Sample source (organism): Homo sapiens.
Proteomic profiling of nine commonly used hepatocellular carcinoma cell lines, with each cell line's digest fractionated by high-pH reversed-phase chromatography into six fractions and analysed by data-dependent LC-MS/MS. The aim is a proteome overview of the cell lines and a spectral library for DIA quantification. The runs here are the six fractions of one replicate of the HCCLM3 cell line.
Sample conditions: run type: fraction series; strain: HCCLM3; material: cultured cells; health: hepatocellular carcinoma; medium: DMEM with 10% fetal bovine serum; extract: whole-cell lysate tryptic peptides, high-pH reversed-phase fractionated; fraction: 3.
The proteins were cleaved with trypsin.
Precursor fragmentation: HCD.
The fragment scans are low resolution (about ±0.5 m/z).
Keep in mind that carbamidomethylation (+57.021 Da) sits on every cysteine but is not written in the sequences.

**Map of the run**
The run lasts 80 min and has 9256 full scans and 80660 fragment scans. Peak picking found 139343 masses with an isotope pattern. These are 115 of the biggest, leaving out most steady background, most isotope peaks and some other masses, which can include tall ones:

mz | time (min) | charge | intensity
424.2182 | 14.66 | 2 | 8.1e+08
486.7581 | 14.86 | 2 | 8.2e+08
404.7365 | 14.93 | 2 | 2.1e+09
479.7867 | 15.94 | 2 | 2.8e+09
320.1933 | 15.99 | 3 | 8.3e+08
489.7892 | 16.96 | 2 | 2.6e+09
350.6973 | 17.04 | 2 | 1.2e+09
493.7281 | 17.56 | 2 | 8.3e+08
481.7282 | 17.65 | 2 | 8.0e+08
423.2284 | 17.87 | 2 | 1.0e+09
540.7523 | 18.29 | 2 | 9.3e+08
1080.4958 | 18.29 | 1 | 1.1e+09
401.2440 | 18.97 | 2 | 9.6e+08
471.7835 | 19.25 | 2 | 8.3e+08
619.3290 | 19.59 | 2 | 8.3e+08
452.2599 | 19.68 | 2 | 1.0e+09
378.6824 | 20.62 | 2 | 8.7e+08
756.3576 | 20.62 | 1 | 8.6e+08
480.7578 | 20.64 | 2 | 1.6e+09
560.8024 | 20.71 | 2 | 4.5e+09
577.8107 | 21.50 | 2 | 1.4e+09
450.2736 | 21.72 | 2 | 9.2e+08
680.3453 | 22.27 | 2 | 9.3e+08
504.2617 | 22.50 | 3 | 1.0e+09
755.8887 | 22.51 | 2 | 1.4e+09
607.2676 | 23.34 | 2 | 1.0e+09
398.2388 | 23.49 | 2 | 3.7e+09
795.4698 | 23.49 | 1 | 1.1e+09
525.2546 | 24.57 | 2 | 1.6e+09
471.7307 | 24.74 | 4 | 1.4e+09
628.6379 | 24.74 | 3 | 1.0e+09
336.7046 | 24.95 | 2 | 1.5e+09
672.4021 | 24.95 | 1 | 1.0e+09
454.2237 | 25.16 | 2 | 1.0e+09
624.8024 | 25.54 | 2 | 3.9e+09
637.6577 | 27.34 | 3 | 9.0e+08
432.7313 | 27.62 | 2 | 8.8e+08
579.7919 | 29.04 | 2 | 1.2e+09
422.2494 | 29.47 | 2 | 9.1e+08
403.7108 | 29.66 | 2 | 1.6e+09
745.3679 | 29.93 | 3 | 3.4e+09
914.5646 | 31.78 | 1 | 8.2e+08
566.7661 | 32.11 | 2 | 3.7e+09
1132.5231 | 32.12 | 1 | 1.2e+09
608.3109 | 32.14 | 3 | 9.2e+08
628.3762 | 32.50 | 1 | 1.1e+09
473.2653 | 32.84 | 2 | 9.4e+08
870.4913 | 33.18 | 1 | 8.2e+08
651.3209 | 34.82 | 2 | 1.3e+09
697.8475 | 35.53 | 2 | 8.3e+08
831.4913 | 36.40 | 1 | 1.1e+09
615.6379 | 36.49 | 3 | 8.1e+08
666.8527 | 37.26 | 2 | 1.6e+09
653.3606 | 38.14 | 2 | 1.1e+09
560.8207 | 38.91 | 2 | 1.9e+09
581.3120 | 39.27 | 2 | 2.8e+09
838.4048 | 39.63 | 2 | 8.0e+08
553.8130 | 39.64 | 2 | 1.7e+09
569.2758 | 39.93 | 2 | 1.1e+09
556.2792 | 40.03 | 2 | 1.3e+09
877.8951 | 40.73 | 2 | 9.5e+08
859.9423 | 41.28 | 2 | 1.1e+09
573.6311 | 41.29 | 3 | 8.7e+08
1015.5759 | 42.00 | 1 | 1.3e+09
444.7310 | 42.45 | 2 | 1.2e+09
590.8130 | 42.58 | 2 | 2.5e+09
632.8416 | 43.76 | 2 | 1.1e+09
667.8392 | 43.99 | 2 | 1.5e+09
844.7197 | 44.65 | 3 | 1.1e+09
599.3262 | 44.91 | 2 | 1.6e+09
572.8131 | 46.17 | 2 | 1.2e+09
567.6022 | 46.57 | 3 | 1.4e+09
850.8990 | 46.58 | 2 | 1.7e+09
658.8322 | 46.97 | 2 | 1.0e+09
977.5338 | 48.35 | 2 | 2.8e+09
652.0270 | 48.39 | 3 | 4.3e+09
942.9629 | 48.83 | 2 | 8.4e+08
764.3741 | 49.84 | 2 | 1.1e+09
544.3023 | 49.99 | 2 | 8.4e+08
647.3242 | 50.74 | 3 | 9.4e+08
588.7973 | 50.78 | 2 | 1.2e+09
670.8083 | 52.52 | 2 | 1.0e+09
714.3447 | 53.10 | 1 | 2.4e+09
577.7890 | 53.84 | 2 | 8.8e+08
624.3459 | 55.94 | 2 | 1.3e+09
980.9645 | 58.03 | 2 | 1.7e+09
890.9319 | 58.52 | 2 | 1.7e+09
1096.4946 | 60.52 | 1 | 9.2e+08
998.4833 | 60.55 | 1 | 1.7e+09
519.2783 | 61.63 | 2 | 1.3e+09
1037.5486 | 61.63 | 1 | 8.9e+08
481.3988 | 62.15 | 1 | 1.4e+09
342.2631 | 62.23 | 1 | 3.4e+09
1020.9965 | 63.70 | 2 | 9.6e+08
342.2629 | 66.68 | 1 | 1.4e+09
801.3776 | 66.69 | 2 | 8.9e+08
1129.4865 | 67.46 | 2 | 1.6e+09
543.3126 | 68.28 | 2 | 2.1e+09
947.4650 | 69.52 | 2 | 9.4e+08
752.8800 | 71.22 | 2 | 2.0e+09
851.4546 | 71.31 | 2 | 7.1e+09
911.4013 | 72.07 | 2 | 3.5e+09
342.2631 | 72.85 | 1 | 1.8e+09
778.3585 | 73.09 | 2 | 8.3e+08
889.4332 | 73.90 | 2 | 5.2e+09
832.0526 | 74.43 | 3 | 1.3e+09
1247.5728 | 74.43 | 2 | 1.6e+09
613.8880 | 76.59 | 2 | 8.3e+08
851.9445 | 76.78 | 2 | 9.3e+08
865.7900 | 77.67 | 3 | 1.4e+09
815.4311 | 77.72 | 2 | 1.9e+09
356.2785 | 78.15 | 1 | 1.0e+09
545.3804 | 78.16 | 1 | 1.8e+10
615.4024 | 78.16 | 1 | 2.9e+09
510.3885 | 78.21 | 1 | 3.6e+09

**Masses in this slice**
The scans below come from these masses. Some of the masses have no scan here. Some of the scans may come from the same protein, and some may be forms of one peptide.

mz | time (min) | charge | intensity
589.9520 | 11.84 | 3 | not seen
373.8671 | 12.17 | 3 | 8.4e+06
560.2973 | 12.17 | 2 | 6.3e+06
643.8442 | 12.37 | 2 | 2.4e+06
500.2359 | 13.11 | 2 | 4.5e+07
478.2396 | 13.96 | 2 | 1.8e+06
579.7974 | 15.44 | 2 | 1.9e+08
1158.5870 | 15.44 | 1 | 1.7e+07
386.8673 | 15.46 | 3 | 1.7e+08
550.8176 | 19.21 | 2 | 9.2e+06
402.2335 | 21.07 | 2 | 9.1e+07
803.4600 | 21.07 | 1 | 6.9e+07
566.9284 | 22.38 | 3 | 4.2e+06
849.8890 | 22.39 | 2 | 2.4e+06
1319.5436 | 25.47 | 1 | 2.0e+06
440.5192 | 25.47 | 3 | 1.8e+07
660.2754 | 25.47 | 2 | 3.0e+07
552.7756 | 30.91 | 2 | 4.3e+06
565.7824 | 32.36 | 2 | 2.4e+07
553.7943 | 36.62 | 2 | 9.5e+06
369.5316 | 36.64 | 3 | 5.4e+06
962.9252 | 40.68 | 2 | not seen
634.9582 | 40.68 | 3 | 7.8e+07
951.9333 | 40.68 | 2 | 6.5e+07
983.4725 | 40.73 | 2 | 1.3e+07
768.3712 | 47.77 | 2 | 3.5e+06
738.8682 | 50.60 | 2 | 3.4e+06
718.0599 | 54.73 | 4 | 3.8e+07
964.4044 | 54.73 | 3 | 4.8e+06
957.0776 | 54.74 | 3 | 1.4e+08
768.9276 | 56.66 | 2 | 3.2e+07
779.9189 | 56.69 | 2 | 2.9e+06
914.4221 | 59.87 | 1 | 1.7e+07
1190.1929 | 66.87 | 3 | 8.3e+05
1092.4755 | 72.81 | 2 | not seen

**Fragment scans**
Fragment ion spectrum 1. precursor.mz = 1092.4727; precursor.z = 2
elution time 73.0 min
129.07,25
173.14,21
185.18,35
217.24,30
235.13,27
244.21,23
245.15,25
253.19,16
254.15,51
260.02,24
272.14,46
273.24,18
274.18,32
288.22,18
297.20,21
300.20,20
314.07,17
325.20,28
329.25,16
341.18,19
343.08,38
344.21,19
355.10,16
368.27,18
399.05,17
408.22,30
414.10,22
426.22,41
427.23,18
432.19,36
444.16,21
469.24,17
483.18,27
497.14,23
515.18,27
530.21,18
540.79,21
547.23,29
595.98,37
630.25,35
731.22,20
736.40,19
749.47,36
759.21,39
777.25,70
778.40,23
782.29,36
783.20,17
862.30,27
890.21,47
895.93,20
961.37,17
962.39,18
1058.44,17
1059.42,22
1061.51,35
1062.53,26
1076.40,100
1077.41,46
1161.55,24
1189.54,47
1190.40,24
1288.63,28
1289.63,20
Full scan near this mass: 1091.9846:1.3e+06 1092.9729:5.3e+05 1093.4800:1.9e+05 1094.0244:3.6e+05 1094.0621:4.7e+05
Annotation: y2 235.13 | y3-H2O 288.22 | b3-H2O 414.10 | b3 432.19 | b4 547.23 | y8 749.47 | b6-H2O 759.21 | b6 777.25 | b6 isotope 778.40 | a7 862.30 | b7 890.21 | b8 961.37 | b9-H2O 1058.44 | b9 1076.40 | b9 isotope 1077.41 | a10 1161.55 | b10 1189.54 | b10 isotope 1190.40 | b11 1288.63 | b11 isotope 1289.63
Shortlist:
* MYHDDDLADLVFPSSATADT - 0.99
Source protein: Microtubule-associated protein 4 (MAP4, P27816)

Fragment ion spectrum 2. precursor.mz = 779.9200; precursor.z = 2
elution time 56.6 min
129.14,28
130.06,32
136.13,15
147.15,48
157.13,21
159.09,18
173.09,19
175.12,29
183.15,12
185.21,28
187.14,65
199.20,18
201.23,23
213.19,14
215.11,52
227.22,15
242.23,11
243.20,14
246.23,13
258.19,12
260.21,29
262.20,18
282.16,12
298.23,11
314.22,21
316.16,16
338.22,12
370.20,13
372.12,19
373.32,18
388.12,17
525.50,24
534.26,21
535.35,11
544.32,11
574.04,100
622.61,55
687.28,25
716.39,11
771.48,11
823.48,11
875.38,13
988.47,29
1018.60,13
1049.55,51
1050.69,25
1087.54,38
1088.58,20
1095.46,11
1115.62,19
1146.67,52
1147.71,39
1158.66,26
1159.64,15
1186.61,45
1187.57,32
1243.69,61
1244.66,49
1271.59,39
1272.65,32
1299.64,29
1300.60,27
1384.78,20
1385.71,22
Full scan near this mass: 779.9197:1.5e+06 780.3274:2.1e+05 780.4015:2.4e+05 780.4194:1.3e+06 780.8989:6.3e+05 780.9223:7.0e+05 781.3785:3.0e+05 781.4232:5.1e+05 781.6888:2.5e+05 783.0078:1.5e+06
Annotation: y1-H2O 129.14 | y1-NH3 130.06 | y1 147.15 | a2 187.14 | b2 215.11 | y2-H2O 242.23 | y2-NH3 243.20 | y2 260.21 | b3-H2O 298.23 | b3 316.16 | y3 373.32 | y9^2+ 525.50 | y10^2+ 574.04 | y11^2+ 622.61 | y7 823.48 | b9 988.47 | y9 1049.55 | y9 isotope 1050.69 | b10 1087.54 | b10 isotope 1088.58 | y10 1146.67 | y10 isotope 1147.71 | b11 1186.61 | b11 isotope 1187.57 | y11 1243.69 | y11 isotope 1244.66 | b12 1299.64 | b12 isotope 1300.60 | a13 1384.78
Shortlist:
* DVTPPPETEVVLIK, carrying a sodium ion in place of a proton (+21.982 Da) at an undetermined site - 0.90
Source protein: Microtubule-associated protein 4 (MAP4, P27816)

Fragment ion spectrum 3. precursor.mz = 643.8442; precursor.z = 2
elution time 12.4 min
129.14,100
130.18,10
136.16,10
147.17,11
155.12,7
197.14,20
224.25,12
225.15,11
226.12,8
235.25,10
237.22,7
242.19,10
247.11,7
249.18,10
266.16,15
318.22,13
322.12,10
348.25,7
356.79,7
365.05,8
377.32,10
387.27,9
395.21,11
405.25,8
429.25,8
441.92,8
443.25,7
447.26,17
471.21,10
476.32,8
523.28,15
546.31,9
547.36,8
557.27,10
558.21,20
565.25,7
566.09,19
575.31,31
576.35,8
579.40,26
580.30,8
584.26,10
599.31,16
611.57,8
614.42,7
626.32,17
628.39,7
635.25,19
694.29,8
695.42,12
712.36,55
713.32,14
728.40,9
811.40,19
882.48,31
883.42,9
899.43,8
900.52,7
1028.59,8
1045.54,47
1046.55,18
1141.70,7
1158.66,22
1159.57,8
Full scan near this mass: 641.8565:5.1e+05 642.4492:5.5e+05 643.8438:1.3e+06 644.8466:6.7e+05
Annotation: y1-H2O 129.14 | Imm-Y 136.16 | y1 147.17 | b2-H2O 224.25 | b2 242.19 | y3 318.22 | a3 377.32 | b3-H2O 387.27 | b3 405.25 | y4-H2O 429.25 | y8^2+ 441.92 | y4 447.26 | b4 476.32 | y9^2+ 523.28 | y5 575.31 | y5 isotope 576.35 | b6-NH3 695.42 | y6 712.36 | y6 isotope 713.32 | y7 811.40 | y8 882.48 | y8 isotope 883.42 | y9 1045.54 | y9 isotope 1046.55 | y10-NH3 1141.70 | y10 1158.66 | y10 isotope 1159.57
Shortlist:
* KLYAVHQEGNK - 0.99
Source protein: T-complex protein 1 subunit theta (CCT8, P50990)

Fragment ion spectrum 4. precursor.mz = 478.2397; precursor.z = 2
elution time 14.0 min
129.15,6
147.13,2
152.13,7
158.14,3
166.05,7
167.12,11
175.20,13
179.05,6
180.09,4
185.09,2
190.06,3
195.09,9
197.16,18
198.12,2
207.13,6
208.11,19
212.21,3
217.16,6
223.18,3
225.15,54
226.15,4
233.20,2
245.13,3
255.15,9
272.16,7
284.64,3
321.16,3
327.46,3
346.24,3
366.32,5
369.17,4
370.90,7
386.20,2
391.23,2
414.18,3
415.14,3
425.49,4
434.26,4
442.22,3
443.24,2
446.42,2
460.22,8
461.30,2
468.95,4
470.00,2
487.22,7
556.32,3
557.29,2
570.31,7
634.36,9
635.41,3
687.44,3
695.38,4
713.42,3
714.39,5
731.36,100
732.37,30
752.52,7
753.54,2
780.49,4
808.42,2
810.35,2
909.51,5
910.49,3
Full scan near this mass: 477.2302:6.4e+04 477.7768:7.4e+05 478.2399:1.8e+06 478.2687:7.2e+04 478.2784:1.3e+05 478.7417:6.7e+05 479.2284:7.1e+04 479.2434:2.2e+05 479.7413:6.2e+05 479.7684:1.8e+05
Annotation: y1-NH3 158.14 | y1 175.20 | a2 197.16 | b2-H2O 207.13 | b2-NH3 208.11 | b2 225.15 | y2-NH3 255.15 | y2 272.16 | y3-NH3 369.17 | y3 386.20 | y4 487.22 | b5 570.31 | y5 634.36 | y5 isotope 635.41 | y6-H2O 713.42 | y6-NH3 714.39 | y6 731.36 | y6 isotope 732.37
Shortlist:
* SHPFTNPR - 0.99
Source protein: HEAT repeat-containing protein 5A (HEATR5A, Q86XA9)

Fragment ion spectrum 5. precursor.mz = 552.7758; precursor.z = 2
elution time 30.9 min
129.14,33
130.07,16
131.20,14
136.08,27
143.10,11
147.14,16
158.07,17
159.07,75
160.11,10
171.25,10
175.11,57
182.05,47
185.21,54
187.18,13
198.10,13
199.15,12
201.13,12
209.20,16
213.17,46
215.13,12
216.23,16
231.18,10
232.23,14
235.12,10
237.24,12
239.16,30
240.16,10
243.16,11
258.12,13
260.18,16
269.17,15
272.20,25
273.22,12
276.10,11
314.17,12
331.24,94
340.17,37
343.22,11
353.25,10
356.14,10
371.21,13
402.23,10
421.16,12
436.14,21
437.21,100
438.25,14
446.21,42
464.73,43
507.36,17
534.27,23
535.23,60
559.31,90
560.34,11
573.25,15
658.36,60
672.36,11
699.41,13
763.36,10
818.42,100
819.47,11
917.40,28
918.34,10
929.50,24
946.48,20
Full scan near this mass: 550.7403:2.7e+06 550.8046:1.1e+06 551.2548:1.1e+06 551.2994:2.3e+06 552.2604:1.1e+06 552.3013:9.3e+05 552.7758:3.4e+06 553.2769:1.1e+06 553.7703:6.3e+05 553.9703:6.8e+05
Annotation: y1-NH3 158.07 | b2 159.07 | y1 175.11 | b3-H2O 269.17 | y3-NH3 314.17 | y3 331.24 | y4 446.21 | y5 559.31 | y5 isotope 560.34 | y6 658.36 | y7 818.42 | y7 isotope 819.47 | y8 946.48
Shortlist:
* ASQCVLDGVR - 0.99
Source protein: Inhibitor of nuclear factor kappa-B kinase subunit alpha (CHUK, O15111)

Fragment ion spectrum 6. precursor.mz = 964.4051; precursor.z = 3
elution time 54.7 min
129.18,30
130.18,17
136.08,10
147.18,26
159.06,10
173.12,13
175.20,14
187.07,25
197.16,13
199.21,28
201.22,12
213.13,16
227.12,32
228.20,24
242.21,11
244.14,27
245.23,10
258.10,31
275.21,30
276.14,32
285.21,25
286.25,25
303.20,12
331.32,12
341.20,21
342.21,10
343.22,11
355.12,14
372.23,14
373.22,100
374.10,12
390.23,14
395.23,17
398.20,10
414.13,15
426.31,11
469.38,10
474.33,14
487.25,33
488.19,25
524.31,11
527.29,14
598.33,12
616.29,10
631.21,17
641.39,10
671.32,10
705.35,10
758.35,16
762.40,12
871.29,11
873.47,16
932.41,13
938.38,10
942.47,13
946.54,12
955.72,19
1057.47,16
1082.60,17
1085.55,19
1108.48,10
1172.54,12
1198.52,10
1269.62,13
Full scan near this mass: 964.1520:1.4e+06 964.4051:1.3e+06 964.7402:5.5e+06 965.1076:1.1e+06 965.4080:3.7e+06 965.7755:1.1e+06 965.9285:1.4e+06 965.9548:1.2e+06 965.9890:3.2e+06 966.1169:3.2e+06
Annotation: Imm-Y 136.08 | y1 147.18 | a2 159.06 | b2 187.07 | a3 258.10 | y2 276.14 | y3 373.22 | y3 isotope 374.10 | b4 414.13 | y7^2+ 426.31 | b5 527.29 | y6-NH3 705.35 | b8 942.47 | b9 1057.47 | b19^2+ 1085.55 | y10 1108.48 | b10 1172.54
Shortlist:
* ADVQLFMDDDSYSHHSGLEYADPEK, carrying a sodium ion in place of a proton (+21.982 Da) at an undetermined site - 0.90
Source protein: Caveolin-2 (CAV2, P51636)

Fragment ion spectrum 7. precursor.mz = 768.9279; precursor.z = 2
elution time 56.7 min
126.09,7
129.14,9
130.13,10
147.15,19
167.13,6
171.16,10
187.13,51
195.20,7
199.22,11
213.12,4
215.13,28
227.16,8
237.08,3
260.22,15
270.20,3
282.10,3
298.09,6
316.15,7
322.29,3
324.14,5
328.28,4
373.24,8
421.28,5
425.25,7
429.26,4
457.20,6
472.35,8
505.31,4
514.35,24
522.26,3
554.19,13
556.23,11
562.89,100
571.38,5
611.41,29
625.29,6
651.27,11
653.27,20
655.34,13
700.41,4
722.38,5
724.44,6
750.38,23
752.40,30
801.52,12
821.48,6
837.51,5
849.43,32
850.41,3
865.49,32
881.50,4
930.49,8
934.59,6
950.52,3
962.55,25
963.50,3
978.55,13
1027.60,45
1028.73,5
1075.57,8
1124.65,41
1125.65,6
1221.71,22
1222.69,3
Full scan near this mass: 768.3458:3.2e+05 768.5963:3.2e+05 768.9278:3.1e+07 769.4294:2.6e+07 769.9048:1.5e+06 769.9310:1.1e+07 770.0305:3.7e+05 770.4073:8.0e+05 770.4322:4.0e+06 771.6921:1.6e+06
Relative to scan 2, this peptide measures about 21.98 Da lighter. The peaks in common include scan 2's b2, b3, y1, y2 and y3. Moved by the same mass, divided by the ion's charge: that scan's y7 to 801.52, y9 to 1027.60, y9^2+ to 514.35, y10 to 1124.65, y10^2+ to 562.89.
Annotation: y1-H2O 129.14 | y1-NH3 130.13 | y1 147.15 | a2 187.13 | b2 215.13 | y2 260.22 | b3-H2O 298.09 | b3 316.15 | y3 373.24 | y4 472.35 | y9^2+ 514.35 | y10^2+ 562.89 | y5 571.38 | y11^2+ 611.41 | y6 700.41 | y7 801.52 | b8 837.51 | y8 930.49 | y9 1027.60 | y9 isotope 1028.73 | y10 1124.65 | y10 isotope 1125.65 | y11 1221.71 | y11 isotope 1222.69
Shortlist:
* DVTPPPETEVVLIK - 0.99
Source protein: Microtubule-associated protein 4 (MAP4, P27816)

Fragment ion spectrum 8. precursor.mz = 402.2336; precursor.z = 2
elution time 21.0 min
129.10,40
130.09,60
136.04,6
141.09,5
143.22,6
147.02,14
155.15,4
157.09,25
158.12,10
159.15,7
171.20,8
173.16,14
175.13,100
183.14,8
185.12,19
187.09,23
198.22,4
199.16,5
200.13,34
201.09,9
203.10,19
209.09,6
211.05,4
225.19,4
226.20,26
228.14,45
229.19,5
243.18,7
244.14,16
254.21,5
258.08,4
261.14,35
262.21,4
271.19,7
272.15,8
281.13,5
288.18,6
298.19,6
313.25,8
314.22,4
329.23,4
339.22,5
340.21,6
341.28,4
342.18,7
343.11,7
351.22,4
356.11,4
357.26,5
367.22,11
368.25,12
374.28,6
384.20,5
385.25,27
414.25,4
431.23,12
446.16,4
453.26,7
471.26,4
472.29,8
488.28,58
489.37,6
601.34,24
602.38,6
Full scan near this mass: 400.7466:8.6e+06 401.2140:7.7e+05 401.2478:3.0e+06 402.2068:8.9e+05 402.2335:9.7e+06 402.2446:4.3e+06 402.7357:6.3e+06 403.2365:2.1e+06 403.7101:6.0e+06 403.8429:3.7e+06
Annotation: y1-H2O 129.10 | y1-NH3 130.09 | y1 147.02 | a2 175.13 | b2-H2O 185.12 | b2 203.10 | y2-NH3 244.14 | y2 261.14 | a3 288.18 | b3-H2O 298.19 | y3 374.28 | y4-NH3 414.25 | y4 431.23 | y5-NH3 471.26 | y5 488.28 | y5 isotope 489.37 | y6 601.34 | y6 isotope 602.38
Shortlist:
* TTIGGLNK - 0.99
Source protein: Microtubule-associated protein 4 (MAP4, P27816)

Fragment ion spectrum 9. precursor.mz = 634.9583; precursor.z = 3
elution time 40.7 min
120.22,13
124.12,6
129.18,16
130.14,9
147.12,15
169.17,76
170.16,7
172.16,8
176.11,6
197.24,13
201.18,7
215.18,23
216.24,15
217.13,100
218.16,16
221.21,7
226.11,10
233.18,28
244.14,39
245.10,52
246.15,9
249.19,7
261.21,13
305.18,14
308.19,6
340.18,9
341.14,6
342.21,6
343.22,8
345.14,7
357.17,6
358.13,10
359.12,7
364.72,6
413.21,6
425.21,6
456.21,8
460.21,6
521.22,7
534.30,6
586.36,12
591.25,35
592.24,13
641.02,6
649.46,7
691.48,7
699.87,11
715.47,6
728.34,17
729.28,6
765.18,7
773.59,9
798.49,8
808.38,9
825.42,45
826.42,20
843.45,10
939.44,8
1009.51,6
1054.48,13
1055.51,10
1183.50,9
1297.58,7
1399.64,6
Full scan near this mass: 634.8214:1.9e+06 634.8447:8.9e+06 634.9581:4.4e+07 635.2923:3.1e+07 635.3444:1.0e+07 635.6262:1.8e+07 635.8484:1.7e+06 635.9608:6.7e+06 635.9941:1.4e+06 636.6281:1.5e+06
Annotation: Imm-F 120.22 | y1-H2O 129.18 | y1 147.12 | y2-NH3 201.18 | a2 217.13 | y2 218.16 | b2 245.10 | y3 305.18 | b3-H2O 340.18 | b3 358.13 | y7^2+ 364.72 | y8^2+ 413.21 | b7^2+ 425.21 | y5 534.30 | y6 591.25 | y12^2+ 649.46 | y13^2+ 699.87 | y7 728.34 | y7 isotope 729.28 | y14^2+ 773.59 | y8-NH3 808.38 | y8 825.42 | y8 isotope 826.42 | b15^2+ 843.45 | y9 939.44 | y10 1054.48 | y10 isotope 1055.51 | y11 1183.50 | y12 1297.58
Shortlist:
* IMLFTNEDNPHGNDSAK - 0.99
Source protein: X-ray repair cross-complementing protein 6 (XRCC6, P12956)

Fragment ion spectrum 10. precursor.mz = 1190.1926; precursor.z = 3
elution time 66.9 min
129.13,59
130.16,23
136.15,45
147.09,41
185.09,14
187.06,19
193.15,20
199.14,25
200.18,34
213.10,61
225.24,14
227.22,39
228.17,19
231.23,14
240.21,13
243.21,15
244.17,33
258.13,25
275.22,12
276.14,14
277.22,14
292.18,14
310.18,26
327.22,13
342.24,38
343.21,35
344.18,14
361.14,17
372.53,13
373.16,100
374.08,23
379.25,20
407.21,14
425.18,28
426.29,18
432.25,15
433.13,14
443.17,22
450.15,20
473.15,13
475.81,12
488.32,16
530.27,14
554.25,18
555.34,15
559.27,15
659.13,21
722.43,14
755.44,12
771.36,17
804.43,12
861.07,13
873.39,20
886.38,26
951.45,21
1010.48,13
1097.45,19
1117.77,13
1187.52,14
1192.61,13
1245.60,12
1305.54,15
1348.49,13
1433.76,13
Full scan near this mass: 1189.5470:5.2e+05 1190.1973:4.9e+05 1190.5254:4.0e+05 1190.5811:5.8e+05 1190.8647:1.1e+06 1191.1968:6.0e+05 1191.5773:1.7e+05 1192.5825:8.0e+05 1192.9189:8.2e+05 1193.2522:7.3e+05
Relative to scan 6, the neutral mass is about 677.36 Da heavier. Shared peaks include scan 6's y1, y2 and y3.
Annotation: y1-H2O 129.13 | Imm-Y 136.15 | y1 147.09 | a2 185.09 | y3^2+ 187.06 | b2 213.10 | y2-H2O 258.13 | y2 276.14 | b3 342.24 | y3 373.16 | y3 isotope 374.08 | b4-H2O 425.18 | b4 443.17 | y4 488.32 | b5-H2O 554.25 | y5 559.27 | y6 722.43 | b7 771.36 | b8 886.38 | y11 1245.60
Shortlist:
* [+42.0106]-GLETEKADVQLFMDDDSYSHHSGLEYADPEK - 0.90
Source protein: Caveolin-2 (CAV2, P51636)

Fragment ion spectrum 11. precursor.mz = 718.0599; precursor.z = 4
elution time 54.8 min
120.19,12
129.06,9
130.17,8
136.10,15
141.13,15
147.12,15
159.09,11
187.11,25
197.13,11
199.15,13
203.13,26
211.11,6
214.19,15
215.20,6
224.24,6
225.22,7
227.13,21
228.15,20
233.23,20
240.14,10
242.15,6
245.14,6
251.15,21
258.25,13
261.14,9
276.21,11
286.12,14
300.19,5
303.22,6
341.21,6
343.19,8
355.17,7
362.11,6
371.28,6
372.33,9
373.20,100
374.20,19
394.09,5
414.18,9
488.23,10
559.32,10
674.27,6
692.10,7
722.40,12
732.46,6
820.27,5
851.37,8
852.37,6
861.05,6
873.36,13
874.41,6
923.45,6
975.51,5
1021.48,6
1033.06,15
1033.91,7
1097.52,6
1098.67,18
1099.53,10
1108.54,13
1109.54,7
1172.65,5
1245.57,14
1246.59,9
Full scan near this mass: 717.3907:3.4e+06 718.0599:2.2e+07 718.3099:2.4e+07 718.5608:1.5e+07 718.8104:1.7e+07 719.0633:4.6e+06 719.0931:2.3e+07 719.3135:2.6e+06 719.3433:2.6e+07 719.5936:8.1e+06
Against scan 6, the neutral mass is about 21.98 Da lighter. Recurring here: scan 6's b2, b4, y1, y2, y3 and y10.
Annotation: Imm-F 120.19 | y1-H2O 129.06 | Imm-Y 136.10 | y1 147.12 | a2 159.09 | b2 187.11 | a3 or y2-H2O 258.25 | y2 276.21 | b3 286.12 | y3-H2O 355.17 | y3 373.20 | y3 isotope 374.20 | b4 414.18 | y4 488.23 | y5 559.32 | b6 674.27 | y6 722.40 | y7 851.37 | y17^2+ 975.51 | y9 1021.48 | y18^2+ 1033.06 | y19^2+ 1098.67 | y10 1108.54 | y10 isotope 1109.54 | y11 1245.57 | y11 isotope 1246.59
Shortlist:
* ADVQLFMDDDSYSHHSGLEYADPEK - 0.99
Source protein: Caveolin-2 (CAV2, P51636)

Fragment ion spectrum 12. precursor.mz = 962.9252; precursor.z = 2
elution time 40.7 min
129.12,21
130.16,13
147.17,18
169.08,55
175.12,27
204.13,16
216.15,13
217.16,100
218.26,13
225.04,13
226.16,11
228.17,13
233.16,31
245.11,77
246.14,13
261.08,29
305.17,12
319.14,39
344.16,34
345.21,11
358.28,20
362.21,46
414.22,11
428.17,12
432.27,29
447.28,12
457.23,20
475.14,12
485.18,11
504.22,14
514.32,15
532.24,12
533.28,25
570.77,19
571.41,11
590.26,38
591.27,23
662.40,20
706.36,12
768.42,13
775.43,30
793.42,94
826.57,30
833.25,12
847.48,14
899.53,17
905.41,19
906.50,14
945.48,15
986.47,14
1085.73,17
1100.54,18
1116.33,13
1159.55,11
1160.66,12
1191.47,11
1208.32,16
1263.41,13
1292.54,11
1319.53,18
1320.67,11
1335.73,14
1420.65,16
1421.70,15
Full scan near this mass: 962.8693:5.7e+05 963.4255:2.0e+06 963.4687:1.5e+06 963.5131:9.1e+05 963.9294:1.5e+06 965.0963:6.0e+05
Relative to scan 9, the neutral mass is about 21.98 Da heavier. The peaks in common include scan 9's b2, b3, y1, y3 and y6. Shifted by that mass: scan 9's y12 to 1319.53.
Annotation: y1-H2O 129.12 | y1 147.17 | a2 217.16 | b2 245.11 | y3 305.17 | b3 358.28 | y6 591.27 | b8 986.47 | b9 1100.54 | y12 1319.53 | y12 isotope 1320.67 | y13 1420.65 | y13 isotope 1421.70
Shortlist:
* IMLFTNEDNPHGNDSAK, carrying a sodium ion in place of a proton (+21.982 Da) at an undetermined site - 0.90
Source protein: X-ray repair cross-complementing protein 6 (XRCC6, P12956)

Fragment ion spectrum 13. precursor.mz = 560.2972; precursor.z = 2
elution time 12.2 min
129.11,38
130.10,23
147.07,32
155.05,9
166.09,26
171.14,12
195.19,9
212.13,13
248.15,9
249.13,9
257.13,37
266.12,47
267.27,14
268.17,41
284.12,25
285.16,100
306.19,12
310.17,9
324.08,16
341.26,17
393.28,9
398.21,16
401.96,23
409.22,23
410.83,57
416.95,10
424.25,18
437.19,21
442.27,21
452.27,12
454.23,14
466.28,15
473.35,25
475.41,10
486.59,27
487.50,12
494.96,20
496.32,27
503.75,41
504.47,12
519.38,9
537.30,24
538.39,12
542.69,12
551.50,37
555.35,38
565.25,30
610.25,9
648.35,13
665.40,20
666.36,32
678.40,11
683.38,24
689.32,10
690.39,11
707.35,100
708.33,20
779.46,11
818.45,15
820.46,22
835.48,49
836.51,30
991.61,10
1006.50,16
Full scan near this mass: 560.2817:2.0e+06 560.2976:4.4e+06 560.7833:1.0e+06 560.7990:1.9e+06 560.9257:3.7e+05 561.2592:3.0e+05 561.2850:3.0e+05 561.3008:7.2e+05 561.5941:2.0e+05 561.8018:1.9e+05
Annotation: y1-H2O 129.11 | y1 147.07 | b2 171.14 | y2-H2O 266.12 | y2 284.12 | y3 341.26 | a4 409.22 | y7^2+ 410.83 | y4-H2O 424.25 | b4 437.19 | y4 442.27 | y8^2+ 475.41 | y9^2+ 503.75 | y5-H2O or a5 537.30 | p-H2O^2+ 551.50 | y5 555.35 | b5 565.25 | y6-H2O 665.40 | y6-NH3 666.36 | b6 678.40 | y6 683.38 | b7 779.46 | b8-H2O 818.45 | y7 820.46 | y9 1006.50
Shortlist:
* IGEHQLTGHK - 0.99
Source protein: 5'-AMP-activated protein kinase catalytic subunit alpha-2 (PRKAA2, P54646)

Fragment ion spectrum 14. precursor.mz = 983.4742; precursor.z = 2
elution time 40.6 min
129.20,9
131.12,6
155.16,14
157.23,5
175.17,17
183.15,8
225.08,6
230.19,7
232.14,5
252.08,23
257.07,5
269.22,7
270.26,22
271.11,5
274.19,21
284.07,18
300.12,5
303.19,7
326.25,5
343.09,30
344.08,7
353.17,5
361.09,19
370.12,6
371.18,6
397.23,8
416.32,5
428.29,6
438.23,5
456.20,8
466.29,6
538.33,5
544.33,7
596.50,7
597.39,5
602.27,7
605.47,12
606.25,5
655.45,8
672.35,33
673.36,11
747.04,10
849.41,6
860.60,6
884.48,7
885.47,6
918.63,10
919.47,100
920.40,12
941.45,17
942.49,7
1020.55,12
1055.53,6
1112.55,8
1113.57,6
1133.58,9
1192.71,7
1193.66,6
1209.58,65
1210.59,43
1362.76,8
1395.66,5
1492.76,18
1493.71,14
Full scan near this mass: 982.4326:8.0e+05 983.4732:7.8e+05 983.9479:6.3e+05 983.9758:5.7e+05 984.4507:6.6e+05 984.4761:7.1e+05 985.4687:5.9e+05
Annotation: y1-H2O 157.23 | y1 175.17 | b2-NH3 257.07 | b2 274.19 | y2 303.19 | b3-H2O 343.09 | b3 361.09 | y3 416.32 | b4-H2O 456.20 | y4 544.33 | y11^2+ 605.47 | y5 672.35 | y5 isotope 673.36 | y14^2+ 747.04 | y7 884.48 | y8 941.45 | y8 isotope 942.49 | y9 1055.53 | y10 1112.55 | y10 isotope 1113.57 | y11 1209.58 | y11 isotope 1210.59 | y13 1395.66 | y14 1492.76 | y14 isotope 1493.71
Shortlist:
* LCSLPGEPGNGPDQQLQR - 0.99
Source protein: Ataxin-7-like protein 3B (ATXN7L3B, Q96GX2)

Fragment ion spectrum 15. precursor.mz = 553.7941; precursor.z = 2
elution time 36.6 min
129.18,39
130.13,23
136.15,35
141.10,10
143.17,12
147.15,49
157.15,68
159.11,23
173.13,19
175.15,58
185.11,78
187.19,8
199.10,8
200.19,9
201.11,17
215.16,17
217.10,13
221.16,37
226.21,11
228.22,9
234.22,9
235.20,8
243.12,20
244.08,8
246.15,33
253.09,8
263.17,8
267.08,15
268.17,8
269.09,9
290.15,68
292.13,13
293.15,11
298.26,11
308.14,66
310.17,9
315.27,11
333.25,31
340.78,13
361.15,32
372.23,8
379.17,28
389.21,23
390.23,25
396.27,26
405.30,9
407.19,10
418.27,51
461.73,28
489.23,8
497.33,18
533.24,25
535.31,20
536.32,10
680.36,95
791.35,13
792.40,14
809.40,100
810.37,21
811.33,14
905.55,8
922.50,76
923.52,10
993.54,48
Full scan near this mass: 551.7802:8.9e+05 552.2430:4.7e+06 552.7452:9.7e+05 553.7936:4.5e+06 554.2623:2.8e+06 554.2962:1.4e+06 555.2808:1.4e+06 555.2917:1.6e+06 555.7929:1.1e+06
Annotation: a2 or y1-H2O 157.15 | y1 175.15 | b2 185.11 | y2 290.15 | b3 298.26 | y5^2+ 340.78 | y6^2+ 405.30 | y3 418.27 | y7^2+ 461.73 | y8^2+ 497.33 | y4 533.24 | y5 680.36 | y6-H2O 791.35 | y6-NH3 792.40 | y6 809.40 | y6 isotope 810.37 | y7 922.50 | y7 isotope 923.52 | y8 993.54
Shortlist:
* IALEFDKDR - 0.99
Source protein: Serine beta-lactamase-like protein LACTB, mitochondrial (LACTB, P83111)

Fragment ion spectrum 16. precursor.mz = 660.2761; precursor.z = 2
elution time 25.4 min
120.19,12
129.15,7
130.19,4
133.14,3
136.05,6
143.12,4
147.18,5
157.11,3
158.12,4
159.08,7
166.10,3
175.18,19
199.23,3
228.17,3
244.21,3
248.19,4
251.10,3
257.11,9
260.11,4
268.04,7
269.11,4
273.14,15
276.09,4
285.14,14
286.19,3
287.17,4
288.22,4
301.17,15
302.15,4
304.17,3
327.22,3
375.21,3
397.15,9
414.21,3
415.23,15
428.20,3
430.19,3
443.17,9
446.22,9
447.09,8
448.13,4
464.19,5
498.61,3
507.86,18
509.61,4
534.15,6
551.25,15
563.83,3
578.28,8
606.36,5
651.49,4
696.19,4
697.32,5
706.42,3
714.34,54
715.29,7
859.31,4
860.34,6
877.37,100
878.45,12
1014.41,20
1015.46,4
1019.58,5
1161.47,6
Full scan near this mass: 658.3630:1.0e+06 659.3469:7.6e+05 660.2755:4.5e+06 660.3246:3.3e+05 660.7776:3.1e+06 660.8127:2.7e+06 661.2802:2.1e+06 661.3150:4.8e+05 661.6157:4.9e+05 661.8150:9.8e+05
Annotation: Imm-F 120.19 | Imm-Y 136.05 | y1-H2O 157.11 | y1-NH3 158.12 | b2 159.08 | y1 175.18 | y2-NH3 287.17 | y2 304.17 | a4 415.23 | b4 443.17 | y3-H2O 446.22 | y3 464.19 | y7^2+ 507.86 | y4-NH3 534.15 | y4 551.25 | a5 578.28 | b5 606.36 | y5-NH3 697.32 | y5 714.34 | y5 isotope 715.29 | y6-H2O 859.31 | y6-NH3 860.34 | y6 877.37 | y6 isotope 878.45 | y7 1014.41 | y7 isotope 1015.46 | y8 1161.47
Shortlist:
* GTFHYYSCER - 0.99
Source protein: Sterol-4-alpha-carboxylate 3-dehydrogenase, decarboxylating (NSDHL, Q15738)

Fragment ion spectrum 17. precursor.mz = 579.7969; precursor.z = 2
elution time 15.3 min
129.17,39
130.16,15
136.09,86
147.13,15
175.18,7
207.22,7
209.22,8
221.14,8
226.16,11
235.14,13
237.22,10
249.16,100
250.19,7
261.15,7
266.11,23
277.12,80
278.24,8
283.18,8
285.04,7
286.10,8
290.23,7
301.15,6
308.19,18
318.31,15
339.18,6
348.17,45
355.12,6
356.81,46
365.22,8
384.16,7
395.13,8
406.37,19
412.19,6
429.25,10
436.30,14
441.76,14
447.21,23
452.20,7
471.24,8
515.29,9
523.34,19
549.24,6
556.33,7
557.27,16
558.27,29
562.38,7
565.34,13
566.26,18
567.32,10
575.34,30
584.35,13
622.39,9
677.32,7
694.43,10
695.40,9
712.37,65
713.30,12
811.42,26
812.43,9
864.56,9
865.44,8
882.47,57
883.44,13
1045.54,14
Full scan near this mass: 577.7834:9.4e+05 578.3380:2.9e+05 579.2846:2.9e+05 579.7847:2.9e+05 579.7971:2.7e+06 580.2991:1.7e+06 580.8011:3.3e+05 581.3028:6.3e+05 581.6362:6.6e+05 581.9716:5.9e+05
Relative to scan 3, the neutral mass is about 128.09 Da lighter. Shared peaks include scan 3's y3, y5, y6, y7, y8, y8^2+, y9 and y9^2+. Moved by the same mass: that scan's b3 to 277.12 (b2 here), b4 to 348.17 (b3 here).
Annotation: y1-H2O 129.17 | Imm-Y 136.09 | y1 147.13 | a2 249.16 | y2 261.15 | b2 277.12 | y3-NH3 301.15 | y3 318.31 | b3 348.17 | y6^2+ or b6^2+ 356.81 | y7^2+ 406.37 | b4-H2O or y4-H2O 429.25 | y8^2+ 441.76 | y4 or b4 447.21 | y9^2+ 523.34 | a5 556.33 | y5-H2O 557.27 | y5-NH3 558.27 | b5-H2O 566.26 | y5 575.34 | b5 584.35 | b6-H2O or y6-H2O 694.43 | y6 712.37 | y6 isotope 713.30 | y7 811.42 | y7 isotope 812.43 | y8 882.47 | y8 isotope 883.44 | y9 1045.54
Shortlist:
* LYAVHQEGNK - 0.99
Source protein: T-complex protein 1 subunit theta (CCT8, P50990)

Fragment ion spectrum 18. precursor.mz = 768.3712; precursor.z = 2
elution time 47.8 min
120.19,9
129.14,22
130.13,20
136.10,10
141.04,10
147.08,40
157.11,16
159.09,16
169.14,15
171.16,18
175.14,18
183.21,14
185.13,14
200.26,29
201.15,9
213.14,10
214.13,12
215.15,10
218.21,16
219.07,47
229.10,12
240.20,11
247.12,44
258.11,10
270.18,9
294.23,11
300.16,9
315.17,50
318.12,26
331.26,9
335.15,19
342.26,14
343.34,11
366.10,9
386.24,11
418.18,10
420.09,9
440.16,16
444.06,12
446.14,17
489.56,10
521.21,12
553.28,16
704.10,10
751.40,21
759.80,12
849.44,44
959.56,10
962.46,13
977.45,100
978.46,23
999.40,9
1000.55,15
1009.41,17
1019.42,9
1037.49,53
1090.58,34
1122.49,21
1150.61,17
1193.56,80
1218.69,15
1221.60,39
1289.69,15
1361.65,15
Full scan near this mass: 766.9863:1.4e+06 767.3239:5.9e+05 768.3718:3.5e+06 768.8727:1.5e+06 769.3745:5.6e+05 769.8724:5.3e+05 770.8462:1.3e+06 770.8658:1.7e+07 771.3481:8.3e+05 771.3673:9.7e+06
Annotation: y1-H2O 129.14 | y1 147.08 | y2 218.21 | a2 219.07 | b2-H2O 229.10 | b2 247.12 | b3-H2O 300.16 | y3 315.17 | b3 318.12 | y4 386.24 | a4 418.18 | b4 446.14 | y9 977.45 | y9 isotope 978.46 | a9 1009.41 | b9-H2O 1019.42 | b9 1037.49 | y10 1090.58 | a10 1122.49 | b10 1150.61 | a11 1193.56 | y11 1218.69 | b11 1221.60 | y12 1289.69 | a13 1361.65
Shortlist:
* DMAQLPETEIAPAK plus a sodium ion in place of a proton (+21.982 Da), site not determined - 0.90
Source protein: Microtubule-associated protein 4 (MAP4, P27816)

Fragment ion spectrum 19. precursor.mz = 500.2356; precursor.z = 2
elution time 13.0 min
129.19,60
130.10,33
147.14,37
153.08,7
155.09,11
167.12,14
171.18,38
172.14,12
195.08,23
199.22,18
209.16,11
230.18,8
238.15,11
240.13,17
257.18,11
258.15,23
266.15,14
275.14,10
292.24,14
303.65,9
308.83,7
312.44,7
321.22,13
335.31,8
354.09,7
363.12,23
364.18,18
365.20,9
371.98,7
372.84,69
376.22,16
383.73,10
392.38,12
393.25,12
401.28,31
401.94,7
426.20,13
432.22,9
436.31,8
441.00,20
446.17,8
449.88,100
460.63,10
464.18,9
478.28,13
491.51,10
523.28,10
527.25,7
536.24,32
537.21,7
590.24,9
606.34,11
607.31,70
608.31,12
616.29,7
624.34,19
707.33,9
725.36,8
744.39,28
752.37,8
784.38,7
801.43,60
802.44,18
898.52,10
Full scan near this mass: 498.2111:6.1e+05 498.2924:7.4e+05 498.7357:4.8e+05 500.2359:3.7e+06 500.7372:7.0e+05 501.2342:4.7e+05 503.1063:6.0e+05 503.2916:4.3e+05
Annotation: y1-H2O 129.19 | y1 147.14 | b2 230.18 | b3-NH3 376.22 | b3 393.25 | b4-H2O 432.22 | y7^2+ 436.31 | y3-NH3 446.17 | p-H2O^2+ 491.51 | y5-NH3 590.24 | y5 607.31 | y5 isotope 608.31 | y6-H2O 752.37
Shortlist:
* QTYGSCRK - 0.99
Source protein: Serine beta-lactamase-like protein LACTB, mitochondrial (LACTB, P83111)

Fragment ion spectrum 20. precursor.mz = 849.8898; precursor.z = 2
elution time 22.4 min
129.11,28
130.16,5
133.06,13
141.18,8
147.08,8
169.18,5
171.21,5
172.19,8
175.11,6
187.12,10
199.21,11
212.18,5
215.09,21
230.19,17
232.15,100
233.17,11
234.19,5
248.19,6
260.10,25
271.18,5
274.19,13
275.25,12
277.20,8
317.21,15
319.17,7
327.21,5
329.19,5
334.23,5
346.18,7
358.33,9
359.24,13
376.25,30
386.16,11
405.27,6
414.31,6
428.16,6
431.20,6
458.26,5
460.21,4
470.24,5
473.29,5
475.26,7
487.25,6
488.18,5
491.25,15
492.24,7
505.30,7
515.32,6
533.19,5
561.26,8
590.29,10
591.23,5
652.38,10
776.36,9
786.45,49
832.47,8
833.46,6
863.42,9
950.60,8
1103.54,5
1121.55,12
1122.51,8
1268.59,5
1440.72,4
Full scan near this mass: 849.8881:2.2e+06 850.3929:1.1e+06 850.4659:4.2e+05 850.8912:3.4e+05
Annotation: y1-H2O 129.11 | a1 133.06 | y1 147.08 | a2 232.15 | b2 260.10 | y2 275.25 | b3 317.21 | y3-H2O 358.33 | y3-NH3 359.24 | y3 376.25 | b4 431.20 | y4-H2O 473.29 | y4 491.25 | y4 isotope 492.24 | b5-NH3 or y11^2+ 561.26 | y5 590.29 | y5 isotope 591.23 | y7 776.36 | y8 863.42 | y9 950.60 | y11-H2O 1103.54 | y11 1121.55 | y11 isotope 1122.51 | y12 1268.59
Shortlist:
* CVGNFGNSSGEVDTKK - 0.99
Source protein: CWF19-like protein 1 (CWF19L1, Q69YN2)

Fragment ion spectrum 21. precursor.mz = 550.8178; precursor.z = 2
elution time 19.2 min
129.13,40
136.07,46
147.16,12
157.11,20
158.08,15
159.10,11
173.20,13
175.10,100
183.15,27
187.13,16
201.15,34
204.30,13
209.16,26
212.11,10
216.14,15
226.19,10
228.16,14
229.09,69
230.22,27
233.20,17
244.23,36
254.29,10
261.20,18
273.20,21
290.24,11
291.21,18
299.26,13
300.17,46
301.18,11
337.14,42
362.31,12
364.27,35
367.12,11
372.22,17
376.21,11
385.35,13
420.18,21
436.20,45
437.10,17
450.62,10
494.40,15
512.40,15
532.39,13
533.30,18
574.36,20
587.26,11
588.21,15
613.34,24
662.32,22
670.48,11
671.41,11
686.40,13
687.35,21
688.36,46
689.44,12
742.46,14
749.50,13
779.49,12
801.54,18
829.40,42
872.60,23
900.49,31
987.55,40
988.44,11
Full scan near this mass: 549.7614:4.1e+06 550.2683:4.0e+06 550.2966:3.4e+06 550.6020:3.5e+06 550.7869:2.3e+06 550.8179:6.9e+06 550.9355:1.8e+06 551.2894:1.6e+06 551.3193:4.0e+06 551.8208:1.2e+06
Annotation: y1-H2O 129.13 | y1 147.16 | a2 201.15 | y2-H2O 226.19 | b2 229.09 | y2 244.23 | b3 300.17 | y3 372.22 | y9^2+ 494.40 | y5 574.36 | y6 688.36 | y6 isotope 689.44 | y7 801.54 | y8 872.60 | y9 987.55 | y9 isotope 988.44
Shortlist:
* LDALNTTKPK - 0.99
Source protein: 5'-AMP-activated protein kinase catalytic subunit alpha-2 (PRKAA2, P54646)

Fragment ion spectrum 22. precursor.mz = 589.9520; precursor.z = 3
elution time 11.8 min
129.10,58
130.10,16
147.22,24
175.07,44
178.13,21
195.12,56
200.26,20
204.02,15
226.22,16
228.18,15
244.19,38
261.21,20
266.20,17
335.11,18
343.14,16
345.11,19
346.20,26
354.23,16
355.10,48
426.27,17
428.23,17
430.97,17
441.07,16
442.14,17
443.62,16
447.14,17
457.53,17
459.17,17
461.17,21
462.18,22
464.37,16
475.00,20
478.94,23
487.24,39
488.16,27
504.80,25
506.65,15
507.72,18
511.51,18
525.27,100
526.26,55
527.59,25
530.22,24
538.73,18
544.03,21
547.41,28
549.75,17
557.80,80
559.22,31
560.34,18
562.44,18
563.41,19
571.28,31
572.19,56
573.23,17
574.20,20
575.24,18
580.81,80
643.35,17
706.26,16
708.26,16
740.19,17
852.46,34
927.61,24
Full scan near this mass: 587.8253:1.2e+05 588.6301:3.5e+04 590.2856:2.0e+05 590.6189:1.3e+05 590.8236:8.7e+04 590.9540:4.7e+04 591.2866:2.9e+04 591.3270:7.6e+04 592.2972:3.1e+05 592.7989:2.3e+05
Annotation: y1-H2O 129.10 | y1 147.22 | b3^2+ or b2-NH3 178.13 | b2 195.12 | y4^2+ or y2-NH3 244.19 | y2 261.21 | b3 355.10 | y4 487.24 | y14^3+ 525.27 | y15^3+ 571.28 | y7 852.46
Shortlist:
* GHCPPAPAKPMHPENK - 0.99
Source protein: B-cell CLL/lymphoma 9-like protein (BCL9L, Q86UU0)

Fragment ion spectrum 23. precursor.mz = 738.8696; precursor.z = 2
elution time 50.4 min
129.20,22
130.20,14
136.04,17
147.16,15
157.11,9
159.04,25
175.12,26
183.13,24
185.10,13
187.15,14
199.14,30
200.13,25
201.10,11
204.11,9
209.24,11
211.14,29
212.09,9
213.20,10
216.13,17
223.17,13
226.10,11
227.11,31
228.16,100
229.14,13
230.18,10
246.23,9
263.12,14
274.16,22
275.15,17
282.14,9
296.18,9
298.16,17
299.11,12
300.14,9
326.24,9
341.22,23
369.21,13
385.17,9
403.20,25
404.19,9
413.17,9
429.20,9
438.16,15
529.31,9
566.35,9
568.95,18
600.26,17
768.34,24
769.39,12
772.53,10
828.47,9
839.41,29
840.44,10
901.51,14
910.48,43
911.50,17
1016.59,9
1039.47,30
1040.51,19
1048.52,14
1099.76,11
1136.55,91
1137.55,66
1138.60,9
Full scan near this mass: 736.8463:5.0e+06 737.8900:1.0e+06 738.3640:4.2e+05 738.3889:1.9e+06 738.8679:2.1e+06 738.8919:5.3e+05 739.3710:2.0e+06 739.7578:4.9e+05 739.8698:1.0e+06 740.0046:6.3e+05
Annotation: Imm-Y 136.04 | y1-H2O 157.11 | y1 175.12 | b2-NH3 211.14 | b2 228.16 | y2 274.16 | b3 341.22 | y3-H2O or y6^2+ 385.17 | y3 403.20 | y3 isotope 404.19 | b4 438.16 | y10^2+ 568.95 | y6 768.34 | y6 isotope 769.39 | y7 839.41 | y7 isotope 840.44 | y8 910.48 | y8 isotope 911.50 | y9 1039.47 | y9 isotope 1040.51 | y10 1136.55 | y10 isotope 1137.55
Shortlist:
* LNLPEAASYDEVR - 0.99
Source protein: DNA-directed RNA polymerase I subunit RPA1 (POLR1A, O95602)

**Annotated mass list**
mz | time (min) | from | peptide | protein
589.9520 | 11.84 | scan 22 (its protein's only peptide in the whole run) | GHCPPAPAKPMHPENK | BCL9L (rests on one peptide)
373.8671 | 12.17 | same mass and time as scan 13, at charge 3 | IGEHQLTGHK | PRKAA2
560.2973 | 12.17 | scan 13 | IGEHQLTGHK | PRKAA2
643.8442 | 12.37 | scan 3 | KLYAVHQEGNK | CCT8
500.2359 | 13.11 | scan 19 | QTYGSCRK | LACTB
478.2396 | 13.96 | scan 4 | SHPFTNPR | HEATR5A
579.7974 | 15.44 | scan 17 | LYAVHQEGNK | CCT8
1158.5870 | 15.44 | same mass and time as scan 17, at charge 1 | LYAVHQEGNK | CCT8
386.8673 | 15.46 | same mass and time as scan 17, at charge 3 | LYAVHQEGNK | CCT8
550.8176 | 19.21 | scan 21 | LDALNTTKPK | PRKAA2
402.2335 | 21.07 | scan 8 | TTIGGLNK | MAP4
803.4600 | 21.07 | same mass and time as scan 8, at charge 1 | TTIGGLNK | MAP4
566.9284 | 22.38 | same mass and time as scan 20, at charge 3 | CVGNFGNSSGEVDTKK | CWF19L1
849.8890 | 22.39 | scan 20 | CVGNFGNSSGEVDTKK | CWF19L1
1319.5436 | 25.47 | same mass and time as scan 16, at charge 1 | GTFHYYSCER | NSDHL
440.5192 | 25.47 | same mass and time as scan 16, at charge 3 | GTFHYYSCER | NSDHL
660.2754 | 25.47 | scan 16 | GTFHYYSCER | NSDHL
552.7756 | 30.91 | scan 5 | ASQCVLDGVR | CHUK
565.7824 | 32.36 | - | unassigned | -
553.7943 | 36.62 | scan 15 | IALEFDKDR | LACTB
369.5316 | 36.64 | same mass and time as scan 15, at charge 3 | IALEFDKDR | LACTB
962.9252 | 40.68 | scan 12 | IMLFTNEDNPHGNDSAK plus a sodium ion in place of a proton (+21.982 Da), site not determined | XRCC6
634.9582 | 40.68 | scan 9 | IMLFTNEDNPHGNDSAK | XRCC6
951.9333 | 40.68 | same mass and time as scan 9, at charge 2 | IMLFTNEDNPHGNDSAK | XRCC6
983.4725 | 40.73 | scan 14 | LCSLPGEPGNGPDQQLQR | ATXN7L3B
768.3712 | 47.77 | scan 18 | DMAQLPETEIAPAK + a sodium ion in place of a proton (+21.982 Da) (site open) | MAP4
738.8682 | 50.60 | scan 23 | LNLPEAASYDEVR | POLR1A
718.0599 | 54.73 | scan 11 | ADVQLFMDDDSYSHHSGLEYADPEK | CAV2
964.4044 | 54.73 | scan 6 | ADVQLFMDDDSYSHHSGLEYADPEK and a sodium ion in place of a proton (+21.982 Da), position not fixed by the fragments | CAV2
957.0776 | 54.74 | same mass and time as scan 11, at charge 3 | ADVQLFMDDDSYSHHSGLEYADPEK | CAV2
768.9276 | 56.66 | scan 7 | DVTPPPETEVVLIK | MAP4
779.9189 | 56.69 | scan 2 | DVTPPPETEVVLIK, carrying a sodium ion in place of a proton (+21.982 Da) at an undetermined site | MAP4
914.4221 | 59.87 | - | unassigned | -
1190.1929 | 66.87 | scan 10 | [+42.0106]-GLETEKADVQLFMDDDSYSHHSGLEYADPEK | CAV2
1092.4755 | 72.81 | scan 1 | MYHDDDLADLVFPSSATADT | MAP4

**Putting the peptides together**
- Scans 1, 2, 7, 8 and 18: 4 peptides of Microtubule-associated protein 4 (MAP4, P27816). These scans cover residues 143-162, 477-490, 519-532 and 731-738 of its 1152 residues.
- Scans 3 and 17: 2 peptides of T-complex protein 1 subunit theta (CCT8, P50990). These scans cover residues 466-476 of its 548 residues.
- Scans 6, 10 and 11: 2 peptides of Caveolin-2 (CAV2, P51636). These scans cover residues 2-32 of its 162 residues.
- Scans 13 and 21: 2 peptides of 5'-AMP-activated protein kinase catalytic subunit alpha-2 (PRKAA2, P54646). These scans cover residues 32-41 and 384-393 of its 552 residues.
- Scans 15 and 19: 2 peptides of Serine beta-lactamase-like protein LACTB, mitochondrial (LACTB, P83111). These scans cover residues 471-478 and 537-545 of its 547 residues.